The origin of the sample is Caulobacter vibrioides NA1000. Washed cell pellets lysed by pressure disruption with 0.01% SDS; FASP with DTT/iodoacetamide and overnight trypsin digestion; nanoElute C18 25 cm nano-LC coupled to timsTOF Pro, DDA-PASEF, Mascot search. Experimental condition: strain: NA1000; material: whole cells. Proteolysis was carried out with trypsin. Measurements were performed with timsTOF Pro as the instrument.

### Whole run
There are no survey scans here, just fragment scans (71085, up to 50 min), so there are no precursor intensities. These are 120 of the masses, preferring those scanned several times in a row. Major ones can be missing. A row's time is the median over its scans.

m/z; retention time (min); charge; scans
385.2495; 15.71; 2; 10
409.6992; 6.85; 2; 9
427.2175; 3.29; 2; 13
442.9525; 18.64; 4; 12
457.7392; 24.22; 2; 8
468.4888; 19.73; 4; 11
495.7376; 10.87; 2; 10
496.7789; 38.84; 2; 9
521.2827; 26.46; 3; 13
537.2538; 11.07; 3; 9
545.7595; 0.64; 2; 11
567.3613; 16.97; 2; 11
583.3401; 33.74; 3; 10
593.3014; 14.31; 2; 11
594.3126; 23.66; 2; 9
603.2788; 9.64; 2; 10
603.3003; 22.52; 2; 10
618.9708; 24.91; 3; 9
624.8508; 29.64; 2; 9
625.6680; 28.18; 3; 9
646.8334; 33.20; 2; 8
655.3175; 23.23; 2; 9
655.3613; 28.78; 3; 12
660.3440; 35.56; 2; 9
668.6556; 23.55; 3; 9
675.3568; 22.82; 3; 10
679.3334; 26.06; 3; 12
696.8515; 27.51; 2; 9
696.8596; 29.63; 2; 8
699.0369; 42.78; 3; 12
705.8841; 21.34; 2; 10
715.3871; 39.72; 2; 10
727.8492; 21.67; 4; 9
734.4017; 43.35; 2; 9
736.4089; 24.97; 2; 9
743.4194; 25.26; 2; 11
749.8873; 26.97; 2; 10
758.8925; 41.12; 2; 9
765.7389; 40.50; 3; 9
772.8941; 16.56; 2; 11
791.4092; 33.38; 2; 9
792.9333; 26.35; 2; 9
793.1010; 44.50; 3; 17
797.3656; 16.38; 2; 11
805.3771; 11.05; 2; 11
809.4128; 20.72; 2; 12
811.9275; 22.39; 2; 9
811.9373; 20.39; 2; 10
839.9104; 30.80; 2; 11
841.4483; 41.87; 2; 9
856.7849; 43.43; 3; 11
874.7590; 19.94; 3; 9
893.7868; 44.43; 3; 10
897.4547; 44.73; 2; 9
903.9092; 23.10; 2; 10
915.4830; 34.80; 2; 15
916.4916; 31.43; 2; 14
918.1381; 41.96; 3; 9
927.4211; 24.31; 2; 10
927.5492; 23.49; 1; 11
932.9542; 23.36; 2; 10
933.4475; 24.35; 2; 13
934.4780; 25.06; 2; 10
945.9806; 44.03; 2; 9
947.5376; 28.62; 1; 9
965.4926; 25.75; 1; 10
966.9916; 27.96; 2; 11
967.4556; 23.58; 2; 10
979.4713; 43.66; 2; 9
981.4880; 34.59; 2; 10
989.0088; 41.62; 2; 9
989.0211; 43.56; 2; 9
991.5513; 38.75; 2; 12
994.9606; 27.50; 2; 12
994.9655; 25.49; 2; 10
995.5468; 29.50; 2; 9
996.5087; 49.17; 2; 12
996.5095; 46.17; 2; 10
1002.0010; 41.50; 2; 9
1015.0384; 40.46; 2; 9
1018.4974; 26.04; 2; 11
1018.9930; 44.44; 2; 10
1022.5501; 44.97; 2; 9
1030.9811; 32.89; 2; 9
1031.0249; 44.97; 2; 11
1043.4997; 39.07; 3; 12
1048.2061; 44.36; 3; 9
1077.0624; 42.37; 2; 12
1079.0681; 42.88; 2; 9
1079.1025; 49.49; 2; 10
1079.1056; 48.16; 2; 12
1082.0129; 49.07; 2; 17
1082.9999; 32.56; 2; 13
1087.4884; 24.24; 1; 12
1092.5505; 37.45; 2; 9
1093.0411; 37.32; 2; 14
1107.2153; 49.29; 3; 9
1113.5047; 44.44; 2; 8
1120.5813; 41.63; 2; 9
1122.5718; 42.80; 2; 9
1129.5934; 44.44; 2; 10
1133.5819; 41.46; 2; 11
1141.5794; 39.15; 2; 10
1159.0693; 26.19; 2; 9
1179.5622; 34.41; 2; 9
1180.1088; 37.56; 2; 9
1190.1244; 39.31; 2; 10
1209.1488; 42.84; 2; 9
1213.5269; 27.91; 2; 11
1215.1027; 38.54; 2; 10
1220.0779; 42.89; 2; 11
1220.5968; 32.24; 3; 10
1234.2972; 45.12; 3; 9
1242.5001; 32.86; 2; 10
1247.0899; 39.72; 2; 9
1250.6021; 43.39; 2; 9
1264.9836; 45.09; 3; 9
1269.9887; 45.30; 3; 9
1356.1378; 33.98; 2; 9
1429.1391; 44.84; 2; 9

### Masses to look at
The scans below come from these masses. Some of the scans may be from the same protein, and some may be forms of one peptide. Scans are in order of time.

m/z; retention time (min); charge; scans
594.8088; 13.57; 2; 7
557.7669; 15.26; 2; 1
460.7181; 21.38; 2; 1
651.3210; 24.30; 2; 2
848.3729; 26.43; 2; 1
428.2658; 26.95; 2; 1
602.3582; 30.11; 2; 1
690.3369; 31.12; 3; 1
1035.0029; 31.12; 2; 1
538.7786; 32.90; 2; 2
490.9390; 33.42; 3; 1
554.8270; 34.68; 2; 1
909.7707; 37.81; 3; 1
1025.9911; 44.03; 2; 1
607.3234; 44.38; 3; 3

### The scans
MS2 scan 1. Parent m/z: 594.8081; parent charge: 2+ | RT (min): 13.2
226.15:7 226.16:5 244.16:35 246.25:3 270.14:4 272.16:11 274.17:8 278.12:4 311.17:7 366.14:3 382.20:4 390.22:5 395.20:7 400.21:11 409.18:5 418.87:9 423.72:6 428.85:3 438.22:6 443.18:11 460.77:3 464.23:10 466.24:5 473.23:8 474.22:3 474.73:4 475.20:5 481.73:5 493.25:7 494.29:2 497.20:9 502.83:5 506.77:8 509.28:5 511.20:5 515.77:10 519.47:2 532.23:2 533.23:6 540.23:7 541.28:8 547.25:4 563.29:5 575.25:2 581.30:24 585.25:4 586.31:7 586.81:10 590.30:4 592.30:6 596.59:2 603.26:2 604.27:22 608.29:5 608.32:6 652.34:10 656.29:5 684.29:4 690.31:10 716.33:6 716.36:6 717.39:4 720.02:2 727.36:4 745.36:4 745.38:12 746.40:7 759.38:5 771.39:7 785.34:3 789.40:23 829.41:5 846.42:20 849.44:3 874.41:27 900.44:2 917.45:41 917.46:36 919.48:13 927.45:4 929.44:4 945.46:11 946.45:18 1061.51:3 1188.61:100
Top candidate: ASLAGHAHEAPK (prob. 99%)
Source protein: Thiol:disulfide interchange protein DsbD (CCNA_00217, A0A0H3C693)
Labelled peaks: y2 at 244.16 | y5 at 581.30 | y6 at 652.34 | y7 at 789.40 | y7++ at 395.20 | y8 at 846.42 | y8++ at 423.72 | y9 at 917.46 | y10++ at 515.77 | b3 at 272.16 | b5 at 400.21 | b7 at 608.32 | b8 at 745.38 | b9 at 874.41 | b10 at 945.46 | b10++ at 473.23 | y5-H2O at 563.29 | y7-H2O at 771.39 | y9-NH3 at 900.44 | y10-H2O++ at 506.77 | b5-H2O at 382.20 | b7-H2O at 590.30 | b8-H2O at 727.36 | b10-H2O at 927.45 | b10-H2O++ at 464.23 | precursor at 1188.61 | internal-AHEA at 409.18 | internal-HAHE at 475.20

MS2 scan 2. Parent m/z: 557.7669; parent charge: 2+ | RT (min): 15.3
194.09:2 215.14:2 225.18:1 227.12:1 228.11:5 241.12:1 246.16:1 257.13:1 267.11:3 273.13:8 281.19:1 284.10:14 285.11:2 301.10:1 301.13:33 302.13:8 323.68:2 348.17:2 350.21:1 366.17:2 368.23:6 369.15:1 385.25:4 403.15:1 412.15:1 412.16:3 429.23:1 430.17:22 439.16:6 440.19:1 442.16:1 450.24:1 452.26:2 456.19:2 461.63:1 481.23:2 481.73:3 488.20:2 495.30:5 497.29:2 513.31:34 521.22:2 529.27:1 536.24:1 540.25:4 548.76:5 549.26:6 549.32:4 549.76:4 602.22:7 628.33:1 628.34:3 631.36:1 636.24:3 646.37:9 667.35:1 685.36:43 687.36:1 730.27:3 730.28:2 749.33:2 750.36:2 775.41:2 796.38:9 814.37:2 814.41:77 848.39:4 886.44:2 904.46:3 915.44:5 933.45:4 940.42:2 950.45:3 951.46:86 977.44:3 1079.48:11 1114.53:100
Top candidate: YHEGDQPLR (prob. 99%)
Source protein: DUF2272 domain-containing protein (CCNA_02831, A0A0H3CA37)
Labelled peaks: y3 at 385.25 | y4 at 513.31 | y5 at 628.34 | y6 at 685.36 | y7 at 814.41 | y8 at 951.46 | b2 at 301.13 | b3 at 430.17 | b5 at 602.22 | b6 at 730.28 | b8 at 940.42 | y3-NH3 at 368.23 | y4-H2O at 495.30 | y6-H2O at 667.35 | y7-H2O at 796.38 | y8-H2O at 933.45 | b3-H2O at 412.16 | a2 at 273.13 | precursor-H2O++ at 548.76 | precursor at 1114.53 | internal-HE at 267.11 | internal-HEGD at 439.16 | precursor-H2O++ 13C at 549.26

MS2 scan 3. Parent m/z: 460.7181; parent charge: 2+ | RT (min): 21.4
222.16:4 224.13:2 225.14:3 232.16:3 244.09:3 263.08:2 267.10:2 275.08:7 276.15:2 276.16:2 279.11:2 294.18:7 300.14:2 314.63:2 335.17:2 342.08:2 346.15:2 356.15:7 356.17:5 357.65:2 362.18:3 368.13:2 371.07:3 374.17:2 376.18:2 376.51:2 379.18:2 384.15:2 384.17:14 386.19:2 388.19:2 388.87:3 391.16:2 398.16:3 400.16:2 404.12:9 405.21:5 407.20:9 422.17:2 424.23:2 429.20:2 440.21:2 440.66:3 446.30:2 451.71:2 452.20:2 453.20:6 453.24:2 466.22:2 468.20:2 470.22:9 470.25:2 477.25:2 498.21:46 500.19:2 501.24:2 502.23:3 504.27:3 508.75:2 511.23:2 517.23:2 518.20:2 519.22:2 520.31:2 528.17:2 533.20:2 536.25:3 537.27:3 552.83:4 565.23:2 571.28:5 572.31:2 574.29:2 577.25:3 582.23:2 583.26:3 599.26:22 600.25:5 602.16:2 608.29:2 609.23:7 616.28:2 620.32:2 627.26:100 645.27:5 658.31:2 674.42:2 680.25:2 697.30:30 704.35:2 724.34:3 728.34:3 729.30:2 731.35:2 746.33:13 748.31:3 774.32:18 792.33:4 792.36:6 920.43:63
Top candidate: not identified

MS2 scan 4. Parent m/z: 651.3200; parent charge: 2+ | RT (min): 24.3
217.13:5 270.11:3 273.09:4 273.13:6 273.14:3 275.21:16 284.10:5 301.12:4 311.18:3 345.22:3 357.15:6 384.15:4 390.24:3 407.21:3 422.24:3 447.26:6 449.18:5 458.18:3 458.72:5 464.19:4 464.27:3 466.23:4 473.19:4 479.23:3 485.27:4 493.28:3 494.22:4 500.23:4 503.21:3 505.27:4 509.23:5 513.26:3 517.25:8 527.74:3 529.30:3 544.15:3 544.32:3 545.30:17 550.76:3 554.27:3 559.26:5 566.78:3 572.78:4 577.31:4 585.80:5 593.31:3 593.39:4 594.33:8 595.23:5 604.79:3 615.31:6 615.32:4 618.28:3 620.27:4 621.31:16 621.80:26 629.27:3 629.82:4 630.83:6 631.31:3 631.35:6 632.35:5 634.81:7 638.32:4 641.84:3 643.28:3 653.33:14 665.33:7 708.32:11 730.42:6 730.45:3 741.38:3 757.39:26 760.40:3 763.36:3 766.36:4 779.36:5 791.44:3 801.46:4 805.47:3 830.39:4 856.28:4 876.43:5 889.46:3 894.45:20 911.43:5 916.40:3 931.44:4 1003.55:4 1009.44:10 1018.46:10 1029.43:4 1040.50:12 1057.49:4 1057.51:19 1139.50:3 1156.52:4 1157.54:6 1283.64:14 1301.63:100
Top candidate: MLYHYFGDKK (prob. 99%)
Source protein: TetR-family transcriptional regulator (CCNA_02691, A0A0H3CAH4)
Labelled peaks: y2 at 275.21 | y3 at 390.24 | y4 at 447.26 | y5 at 594.33 | y6 at 757.39 | y7 at 894.45 | y8 at 1057.51 | y9++ at 585.80 | b5 at 708.32 | y7-H2O at 876.43 | a2 at 217.13 | precursor at 1301.63 | internal-YHY at 464.19

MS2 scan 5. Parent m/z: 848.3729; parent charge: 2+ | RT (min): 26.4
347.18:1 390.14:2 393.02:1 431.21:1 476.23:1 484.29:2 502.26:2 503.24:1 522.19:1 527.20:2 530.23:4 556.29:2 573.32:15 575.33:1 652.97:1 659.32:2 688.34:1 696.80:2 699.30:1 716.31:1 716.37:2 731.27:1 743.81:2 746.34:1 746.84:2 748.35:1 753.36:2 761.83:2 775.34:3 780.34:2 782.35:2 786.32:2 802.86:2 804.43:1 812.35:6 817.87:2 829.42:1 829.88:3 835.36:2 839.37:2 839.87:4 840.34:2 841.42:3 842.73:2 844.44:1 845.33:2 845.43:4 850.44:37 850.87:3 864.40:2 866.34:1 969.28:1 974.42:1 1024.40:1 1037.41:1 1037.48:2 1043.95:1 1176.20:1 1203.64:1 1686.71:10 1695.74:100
Top candidate: FGTSHEGEYDPVMAR (prob. 90%)
Source protein: Alpha-glucosidase (CCNA_00838, A0A0H3C6M8)
Labelled peaks: y5 at 573.32 | y6 at 688.34 | y9 at 1037.48 | y13++ at 746.34 | b5 at 530.23 | b7 at 716.31 | b8 at 845.33 | y5-NH3 at 556.29 | precursor-H2O++ at 839.37 | precursor-NH3++ at 839.87 | precursor at 1695.74 | y13++ 13C at 746.84

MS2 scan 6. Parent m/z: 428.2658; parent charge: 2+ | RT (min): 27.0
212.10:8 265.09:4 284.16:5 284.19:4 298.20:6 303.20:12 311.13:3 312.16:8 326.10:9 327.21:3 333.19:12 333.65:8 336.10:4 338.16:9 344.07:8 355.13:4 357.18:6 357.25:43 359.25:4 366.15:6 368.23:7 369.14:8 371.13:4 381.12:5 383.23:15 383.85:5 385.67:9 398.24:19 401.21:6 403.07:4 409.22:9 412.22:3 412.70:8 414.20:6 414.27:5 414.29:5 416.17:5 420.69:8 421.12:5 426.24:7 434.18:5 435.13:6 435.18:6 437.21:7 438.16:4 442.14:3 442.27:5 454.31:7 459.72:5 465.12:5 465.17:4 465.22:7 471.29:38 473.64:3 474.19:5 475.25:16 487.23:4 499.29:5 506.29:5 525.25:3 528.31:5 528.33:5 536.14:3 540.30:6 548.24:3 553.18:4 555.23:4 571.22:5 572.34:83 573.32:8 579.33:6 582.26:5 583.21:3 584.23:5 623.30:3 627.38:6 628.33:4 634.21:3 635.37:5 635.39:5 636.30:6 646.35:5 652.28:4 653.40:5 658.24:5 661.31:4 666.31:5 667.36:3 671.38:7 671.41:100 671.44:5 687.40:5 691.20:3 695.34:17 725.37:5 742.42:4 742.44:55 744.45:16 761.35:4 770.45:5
Top candidate: LAVTGGPLK (prob. 99%)
Source protein: Thiol:disulfide interchange protein DsbD (CCNA_00217, A0A0H3C693)
Labelled peaks: y3 at 357.25 | y4 at 414.27 | y5 at 471.29 | y6 at 572.34 | y7 at 671.41 | y8 at 742.44 | b3 at 284.19 | b5 at 442.27 | b6 at 499.29 | y7-H2O at 653.40 | internal-GGP at 212.10

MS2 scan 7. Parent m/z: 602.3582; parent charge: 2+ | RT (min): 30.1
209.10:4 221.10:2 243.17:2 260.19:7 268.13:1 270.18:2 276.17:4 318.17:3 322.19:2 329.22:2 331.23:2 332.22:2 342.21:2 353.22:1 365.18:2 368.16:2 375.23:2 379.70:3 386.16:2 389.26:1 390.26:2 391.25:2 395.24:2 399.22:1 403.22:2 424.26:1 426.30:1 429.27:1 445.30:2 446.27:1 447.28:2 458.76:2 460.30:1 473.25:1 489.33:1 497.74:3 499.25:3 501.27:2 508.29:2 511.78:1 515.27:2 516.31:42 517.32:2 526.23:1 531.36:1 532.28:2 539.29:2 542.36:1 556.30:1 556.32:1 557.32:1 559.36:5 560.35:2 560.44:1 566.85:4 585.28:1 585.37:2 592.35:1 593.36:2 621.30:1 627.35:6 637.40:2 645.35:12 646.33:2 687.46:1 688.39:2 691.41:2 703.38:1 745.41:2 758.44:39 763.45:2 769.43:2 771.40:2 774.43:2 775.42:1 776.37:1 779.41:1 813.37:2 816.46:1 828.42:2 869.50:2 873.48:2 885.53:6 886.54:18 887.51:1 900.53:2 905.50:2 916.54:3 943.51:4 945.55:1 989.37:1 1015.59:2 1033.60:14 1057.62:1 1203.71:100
Top candidate: AVFKLEGQALK (prob. 99%)
Source protein: Thiol:disulfide interchange protein DsbD (CCNA_00217, A0A0H3C693)
Labelled peaks: y2 at 260.19 | y3 at 331.23 | y5 at 516.31 | y6 at 645.35 | y7 at 758.44 | y8 at 886.54 | y9 at 1033.60 | y10++ at 566.85 | b4 at 446.27 | b5 at 559.36 | b6 at 688.39 | b8 at 873.48 | b10 at 1057.62 | y2-NH3 at 243.17 | y6-H2O at 627.35 | y8-NH3 at 869.50 | y9-H2O at 1015.59 | y9-H2O++ at 508.29 | precursor-H2O++ at 593.36 | precursor at 1203.71 | internal-FK at 276.17 | internal-EGQA at 386.16

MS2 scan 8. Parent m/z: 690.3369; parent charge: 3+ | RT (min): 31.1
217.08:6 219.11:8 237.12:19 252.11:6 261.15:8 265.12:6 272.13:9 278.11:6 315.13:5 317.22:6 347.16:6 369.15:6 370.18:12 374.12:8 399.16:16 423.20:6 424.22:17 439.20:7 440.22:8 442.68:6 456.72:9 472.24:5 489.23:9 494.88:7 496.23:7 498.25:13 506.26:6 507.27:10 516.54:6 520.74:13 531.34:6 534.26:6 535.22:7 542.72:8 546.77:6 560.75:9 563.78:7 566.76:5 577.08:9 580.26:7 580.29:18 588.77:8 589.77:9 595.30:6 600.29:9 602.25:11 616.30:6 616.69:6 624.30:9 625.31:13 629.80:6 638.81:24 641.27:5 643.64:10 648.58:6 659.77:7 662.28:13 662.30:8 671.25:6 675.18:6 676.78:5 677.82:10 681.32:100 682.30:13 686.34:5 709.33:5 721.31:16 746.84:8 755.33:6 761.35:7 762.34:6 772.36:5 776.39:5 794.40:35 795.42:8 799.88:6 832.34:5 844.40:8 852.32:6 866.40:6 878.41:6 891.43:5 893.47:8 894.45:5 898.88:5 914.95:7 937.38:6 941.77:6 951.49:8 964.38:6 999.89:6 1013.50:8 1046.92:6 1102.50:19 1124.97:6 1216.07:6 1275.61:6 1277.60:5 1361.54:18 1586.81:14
Top candidate: TYPHYVTQEGVLGAEYNK (prob. 99%)
Source protein: Alpha-glucosidase (CCNA_00838, A0A0H3C6M8)
Labelled peaks: y2 at 261.15 | y3 at 424.22 | y5 at 624.30 | y6 at 681.32 | y7 at 794.40 | y8 at 893.47 | b2 at 265.12 | b5 at 662.30 | b6 at 761.35 | b10++ at 588.77 | b11 at 1275.61 | y7-H2O at 776.39 | y11-H2O++ at 595.30 | y16-NH3++ at 894.45 | b7-H2O at 844.40 | b9-NH3 at 1102.50 | b10-NH3++ at 580.26 | b11-NH3++ at 629.80 | b12-NH3++ at 686.34 | a2 at 237.12 | internal-QEG at 315.13

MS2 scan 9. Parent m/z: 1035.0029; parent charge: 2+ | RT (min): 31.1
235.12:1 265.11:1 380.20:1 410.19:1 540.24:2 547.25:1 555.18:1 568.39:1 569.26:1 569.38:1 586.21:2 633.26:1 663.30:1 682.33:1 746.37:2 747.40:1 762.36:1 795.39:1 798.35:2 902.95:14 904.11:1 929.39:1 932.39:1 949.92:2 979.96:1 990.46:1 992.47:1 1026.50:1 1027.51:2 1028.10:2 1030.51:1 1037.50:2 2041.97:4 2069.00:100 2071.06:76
Top candidate: TYPHYVTQEGVLGAEYNK (prob. 60%) / none of these (prob. 40%)
Source protein: Alpha-glucosidase (CCNA_00838, A0A0H3C6M8), if the peptide is right
Labelled peaks: y16++ at 902.95 | b2 at 265.11 | b8 at 990.46 | precursor-NH3++ at 1026.50 | precursor at 2069.00

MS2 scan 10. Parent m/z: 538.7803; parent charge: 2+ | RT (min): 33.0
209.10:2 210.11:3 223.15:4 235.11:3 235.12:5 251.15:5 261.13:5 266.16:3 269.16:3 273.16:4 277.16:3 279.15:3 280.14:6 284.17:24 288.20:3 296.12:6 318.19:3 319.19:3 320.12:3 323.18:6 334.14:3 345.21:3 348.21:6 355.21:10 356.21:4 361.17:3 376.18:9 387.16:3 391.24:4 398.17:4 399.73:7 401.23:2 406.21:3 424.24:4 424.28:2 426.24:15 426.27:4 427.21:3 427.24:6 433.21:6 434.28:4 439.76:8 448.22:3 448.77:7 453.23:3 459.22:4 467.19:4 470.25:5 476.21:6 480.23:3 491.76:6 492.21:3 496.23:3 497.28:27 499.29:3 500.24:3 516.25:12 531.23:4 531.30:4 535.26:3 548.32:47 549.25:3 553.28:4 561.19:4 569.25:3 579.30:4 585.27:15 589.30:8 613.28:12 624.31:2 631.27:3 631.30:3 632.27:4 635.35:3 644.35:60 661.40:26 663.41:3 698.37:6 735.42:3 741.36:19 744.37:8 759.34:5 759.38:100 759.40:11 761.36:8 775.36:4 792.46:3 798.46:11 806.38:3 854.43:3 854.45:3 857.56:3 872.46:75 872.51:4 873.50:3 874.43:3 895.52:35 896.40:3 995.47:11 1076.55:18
Top candidate: GFIDFAAAHK (prob. 99%)
Source protein: Alpha-glucosidase (CCNA_00838, A0A0H3C6M8)
Labelled peaks: y2 at 284.17 | y3 at 355.21 | y4 at 426.24 | y5 at 497.28 | y6 at 644.35 | y7 at 759.38 | y8 at 872.46 | b3 at 318.19 | b4 at 433.21 | y2-H2O at 266.16 | y7-H2O at 741.36 | y8-H2O at 854.45 | b8-H2O at 775.36 | precursor at 1076.55 | internal-AH at 209.10 | internal-AAH at 280.14 | internal-DFA at 334.14 | internal-FID at 376.18

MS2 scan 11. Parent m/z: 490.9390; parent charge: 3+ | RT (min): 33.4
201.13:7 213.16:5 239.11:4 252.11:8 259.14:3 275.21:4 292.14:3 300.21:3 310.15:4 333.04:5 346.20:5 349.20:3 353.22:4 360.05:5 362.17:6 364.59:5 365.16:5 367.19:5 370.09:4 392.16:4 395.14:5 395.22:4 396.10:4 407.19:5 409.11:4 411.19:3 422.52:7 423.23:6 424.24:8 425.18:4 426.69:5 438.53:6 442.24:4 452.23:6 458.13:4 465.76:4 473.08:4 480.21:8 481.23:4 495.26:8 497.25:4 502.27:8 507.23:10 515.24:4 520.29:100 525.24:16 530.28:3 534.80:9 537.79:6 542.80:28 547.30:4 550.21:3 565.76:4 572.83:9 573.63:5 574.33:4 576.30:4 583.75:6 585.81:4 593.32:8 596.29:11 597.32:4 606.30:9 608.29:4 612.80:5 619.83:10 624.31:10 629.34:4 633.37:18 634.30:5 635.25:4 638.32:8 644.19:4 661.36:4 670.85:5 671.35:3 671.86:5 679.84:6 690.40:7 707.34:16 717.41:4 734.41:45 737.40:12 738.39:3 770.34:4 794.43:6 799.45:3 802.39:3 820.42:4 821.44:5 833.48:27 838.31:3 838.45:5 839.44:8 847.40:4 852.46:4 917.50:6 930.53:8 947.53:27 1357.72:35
Top candidate: ITATHNVTLPFTR (prob. 99%)
Source protein: Alpha-glucosidase (CCNA_00838, A0A0H3C6M8)
Labelled peaks: y3 at 423.23 | y4 at 520.29 | y5 at 633.37 | y6 at 734.41 | y7 at 833.48 | y8 at 947.53 | y9++ at 542.80 | y10++ at 593.32 | y12 at 1357.72 | b6 at 638.32 | b7 at 737.40 | b8 at 838.45 | y2-NH3 at 259.14 | y4-H2O at 502.27 | y8-NH3++ at 465.76 | y11-H2O++ at 619.83 | y12-NH3++ at 670.85 | b8-H2O at 820.42 | internal-TH at 239.11 | internal-HN at 252.11 | internal-ATH at 310.15 | internal-THNV at 452.23

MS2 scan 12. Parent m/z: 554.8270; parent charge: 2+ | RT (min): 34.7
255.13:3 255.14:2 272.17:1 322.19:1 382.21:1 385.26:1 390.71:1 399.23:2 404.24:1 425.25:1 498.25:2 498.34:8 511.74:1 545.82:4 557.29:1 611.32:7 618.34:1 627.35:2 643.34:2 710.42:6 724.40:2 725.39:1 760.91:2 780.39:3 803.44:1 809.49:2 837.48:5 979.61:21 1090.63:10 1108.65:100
Top candidate: EIRPDLLPR (prob. 99%)
Source protein: MerR-family transcriptional regulator (CCNA_00079, A0A0H3C4F7)
Labelled peaks: y2 at 272.17 | y3 at 385.26 | y4 at 498.34 | y6 at 710.42 | y8 at 979.61 | b3 at 399.23 | b5 at 611.32 | b6 at 724.40 | b7 at 837.48 | y2-NH3 at 255.14 | y7-NH3++ at 425.25 | b3-NH3 at 382.21 | a7 at 809.49 | precursor-H2O++ at 545.82 | precursor at 1108.65

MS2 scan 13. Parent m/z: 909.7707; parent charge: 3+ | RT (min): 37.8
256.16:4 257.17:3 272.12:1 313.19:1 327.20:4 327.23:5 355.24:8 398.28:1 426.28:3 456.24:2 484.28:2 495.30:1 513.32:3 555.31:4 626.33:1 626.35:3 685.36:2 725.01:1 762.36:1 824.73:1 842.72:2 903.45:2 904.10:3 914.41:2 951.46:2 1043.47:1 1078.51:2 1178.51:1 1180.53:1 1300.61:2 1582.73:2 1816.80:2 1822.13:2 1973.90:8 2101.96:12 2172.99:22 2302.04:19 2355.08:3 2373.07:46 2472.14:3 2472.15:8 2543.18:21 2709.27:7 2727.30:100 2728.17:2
Relative to scan 2, this peptide measures about 1612.77 Da heavier. The peaks in common include that scan's y4, y6 and y8.
Top candidate: LAAVAEAQFNQFHWYHEGDQPLR (prob. 99%)
Source protein: DUF2272 domain-containing protein (CCNA_02831, A0A0H3CA37)
Labelled peaks: y4 at 513.32 | y6 at 685.36 | y8 at 951.46 | y10 at 1300.61 | y15 at 1973.90 | y16 at 2101.96 | y17 at 2172.99 | y18 at 2302.04 | y19 at 2373.07 | y20 at 2472.15 | y21 at 2543.18 | b3 at 256.16 | b4 at 355.24 | b5 at 426.28 | b6 at 555.31 | b7 at 626.35 | y17-NH3++ at 1078.51 | y19-H2O at 2355.08 | a5 at 398.28 | precursor-NH3+++ at 904.10 | precursor at 2727.30 | internal-AEA at 272.12 | internal-AAVA at 313.19

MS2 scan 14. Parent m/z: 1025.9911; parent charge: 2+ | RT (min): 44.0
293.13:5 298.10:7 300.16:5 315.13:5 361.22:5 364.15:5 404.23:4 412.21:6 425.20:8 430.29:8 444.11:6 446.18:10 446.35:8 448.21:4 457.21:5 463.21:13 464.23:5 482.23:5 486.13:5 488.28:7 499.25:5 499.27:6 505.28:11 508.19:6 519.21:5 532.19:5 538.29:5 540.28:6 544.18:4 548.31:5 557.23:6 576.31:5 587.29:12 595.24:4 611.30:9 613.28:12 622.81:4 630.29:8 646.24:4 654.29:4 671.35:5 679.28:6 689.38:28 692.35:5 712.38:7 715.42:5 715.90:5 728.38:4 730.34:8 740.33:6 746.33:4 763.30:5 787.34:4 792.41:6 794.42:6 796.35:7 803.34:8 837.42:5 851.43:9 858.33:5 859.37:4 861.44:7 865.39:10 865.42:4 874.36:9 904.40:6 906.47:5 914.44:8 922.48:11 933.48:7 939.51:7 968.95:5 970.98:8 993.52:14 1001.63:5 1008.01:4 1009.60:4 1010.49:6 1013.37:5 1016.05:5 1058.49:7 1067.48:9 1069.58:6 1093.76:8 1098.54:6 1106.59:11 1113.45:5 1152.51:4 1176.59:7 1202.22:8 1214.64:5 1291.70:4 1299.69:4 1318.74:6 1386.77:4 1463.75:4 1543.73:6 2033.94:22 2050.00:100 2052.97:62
Top candidate: ALDAQMDEALAAYQAWGVK (prob. 90%)
Source protein: Alpha-glucosidase (CCNA_00838, A0A0H3C6M8)
Labelled peaks: y7 at 851.43 | y8 at 922.48 | y9 at 993.52 | y10 at 1106.59 | b3 at 300.16 | b5 at 499.25 | b6 at 630.29 | b8 at 874.36 | b10 at 1058.49 | y6-NH3 at 671.35 | b5-NH3 at 482.23 | b6-NH3 at 613.28

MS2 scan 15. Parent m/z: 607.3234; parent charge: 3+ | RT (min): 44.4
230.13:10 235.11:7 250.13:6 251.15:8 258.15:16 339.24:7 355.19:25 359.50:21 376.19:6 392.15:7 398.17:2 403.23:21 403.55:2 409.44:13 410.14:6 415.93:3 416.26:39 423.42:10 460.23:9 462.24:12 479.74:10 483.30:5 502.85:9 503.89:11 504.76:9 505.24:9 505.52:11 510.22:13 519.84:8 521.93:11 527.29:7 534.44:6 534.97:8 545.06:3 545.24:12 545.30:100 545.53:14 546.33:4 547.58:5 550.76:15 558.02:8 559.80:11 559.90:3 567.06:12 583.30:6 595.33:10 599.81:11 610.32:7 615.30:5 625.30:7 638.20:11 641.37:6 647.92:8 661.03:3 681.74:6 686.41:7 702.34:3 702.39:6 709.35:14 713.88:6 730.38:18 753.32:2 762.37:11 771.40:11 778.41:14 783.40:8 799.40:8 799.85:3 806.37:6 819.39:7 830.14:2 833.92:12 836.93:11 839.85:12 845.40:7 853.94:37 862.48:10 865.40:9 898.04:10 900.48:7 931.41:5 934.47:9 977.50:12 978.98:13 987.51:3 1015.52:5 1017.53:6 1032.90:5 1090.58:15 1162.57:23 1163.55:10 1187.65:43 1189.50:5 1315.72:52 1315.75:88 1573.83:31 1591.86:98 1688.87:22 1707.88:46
Top candidate: IDFEKPLDGFLELQR (prob. 99%)
Source protein: TetR-family transcriptional regulator (CCNA_02691, A0A0H3CAH4)
Labelled peaks: y3 at 416.26 | y4 at 545.30 | y6++ at 403.23 | y7 at 862.48 | y8 at 977.50 | y9 at 1090.58 | y10 at 1187.65 | y11 at 1315.75 | y13 at 1591.86 | y14++ at 853.94 | b3 at 376.19 | b4 at 505.24 | b6 at 730.38 | b8++ at 479.74 | b9 at 1015.52 | b10 at 1162.57 | y4-H2O at 527.29 | y12-H2O++ at 713.88 | y13-H2O at 1573.83 | y14-H2O at 1688.87 | a9 at 987.51 | internal-EK at 258.15 | internal-KPL at 339.24 | internal-DFE at 392.15

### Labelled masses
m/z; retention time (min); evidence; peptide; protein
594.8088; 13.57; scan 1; ASLAGHAHEAPK; Thiol:disulfide interchange protein DsbD (A0A0H3C693)
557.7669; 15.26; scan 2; YHEGDQPLR; DUF2272 domain-containing protein (A0A0H3CA37)
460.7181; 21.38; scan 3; unassigned; -
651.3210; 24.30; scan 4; MLYHYFGDKK; TetR-family transcriptional regulator (A0A0H3CAH4)
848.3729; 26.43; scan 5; FGTSHEGEYDPVMAR; Alpha-glucosidase (A0A0H3C6M8)
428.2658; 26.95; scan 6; LAVTGGPLK; Thiol:disulfide interchange protein DsbD (A0A0H3C693)
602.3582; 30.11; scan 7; AVFKLEGQALK; Thiol:disulfide interchange protein DsbD (A0A0H3C693)
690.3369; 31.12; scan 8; TYPHYVTQEGVLGAEYNK; Alpha-glucosidase (A0A0H3C6M8)
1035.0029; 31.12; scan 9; TYPHYVTQEGVLGAEYNK (uncertain); Alpha-glucosidase (A0A0H3C6M8), if the peptide is right
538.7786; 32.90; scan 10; GFIDFAAAHK; Alpha-glucosidase (A0A0H3C6M8)
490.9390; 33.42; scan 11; ITATHNVTLPFTR; Alpha-glucosidase (A0A0H3C6M8)
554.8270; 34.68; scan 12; EIRPDLLPR; MerR-family transcriptional regulator (A0A0H3C4F7)
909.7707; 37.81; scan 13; LAAVAEAQFNQFHWYHEGDQPLR; DUF2272 domain-containing protein (A0A0H3CA37)
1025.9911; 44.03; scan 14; ALDAQMDEALAAYQAWGVK; Alpha-glucosidase (A0A0H3C6M8)
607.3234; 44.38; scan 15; IDFEKPLDGFLELQR; TetR-family transcriptional regulator (A0A0H3CAH4)

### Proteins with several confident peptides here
- Scans 1, 6 and 7: 3 peptides of Thiol:disulfide interchange protein DsbD (CCNA_00217, A0A0H3C693). These scans cover residues 190-209 and 334-345 of its 716 residues.
- Scans 2 and 13: 2 peptides of DUF2272 domain-containing protein (CCNA_02831, A0A0H3CA37). These scans cover residues 8-30 of its 185 residues.
- Scans 4 and 15: 2 peptides of TetR-family transcriptional regulator (CCNA_02691, A0A0H3CAH4). These scans cover residues 64-73 and 96-110 of its 230 residues.
- Scans 5, 8, 10, 11 and 14: 5 peptides of Alpha-glucosidase (CCNA_00838, A0A0H3C6M8). These scans cover residues 176-190, 325-334, 391-409, 455-472 and 477-489 of its 657 residues. Scan 9 may belong here too.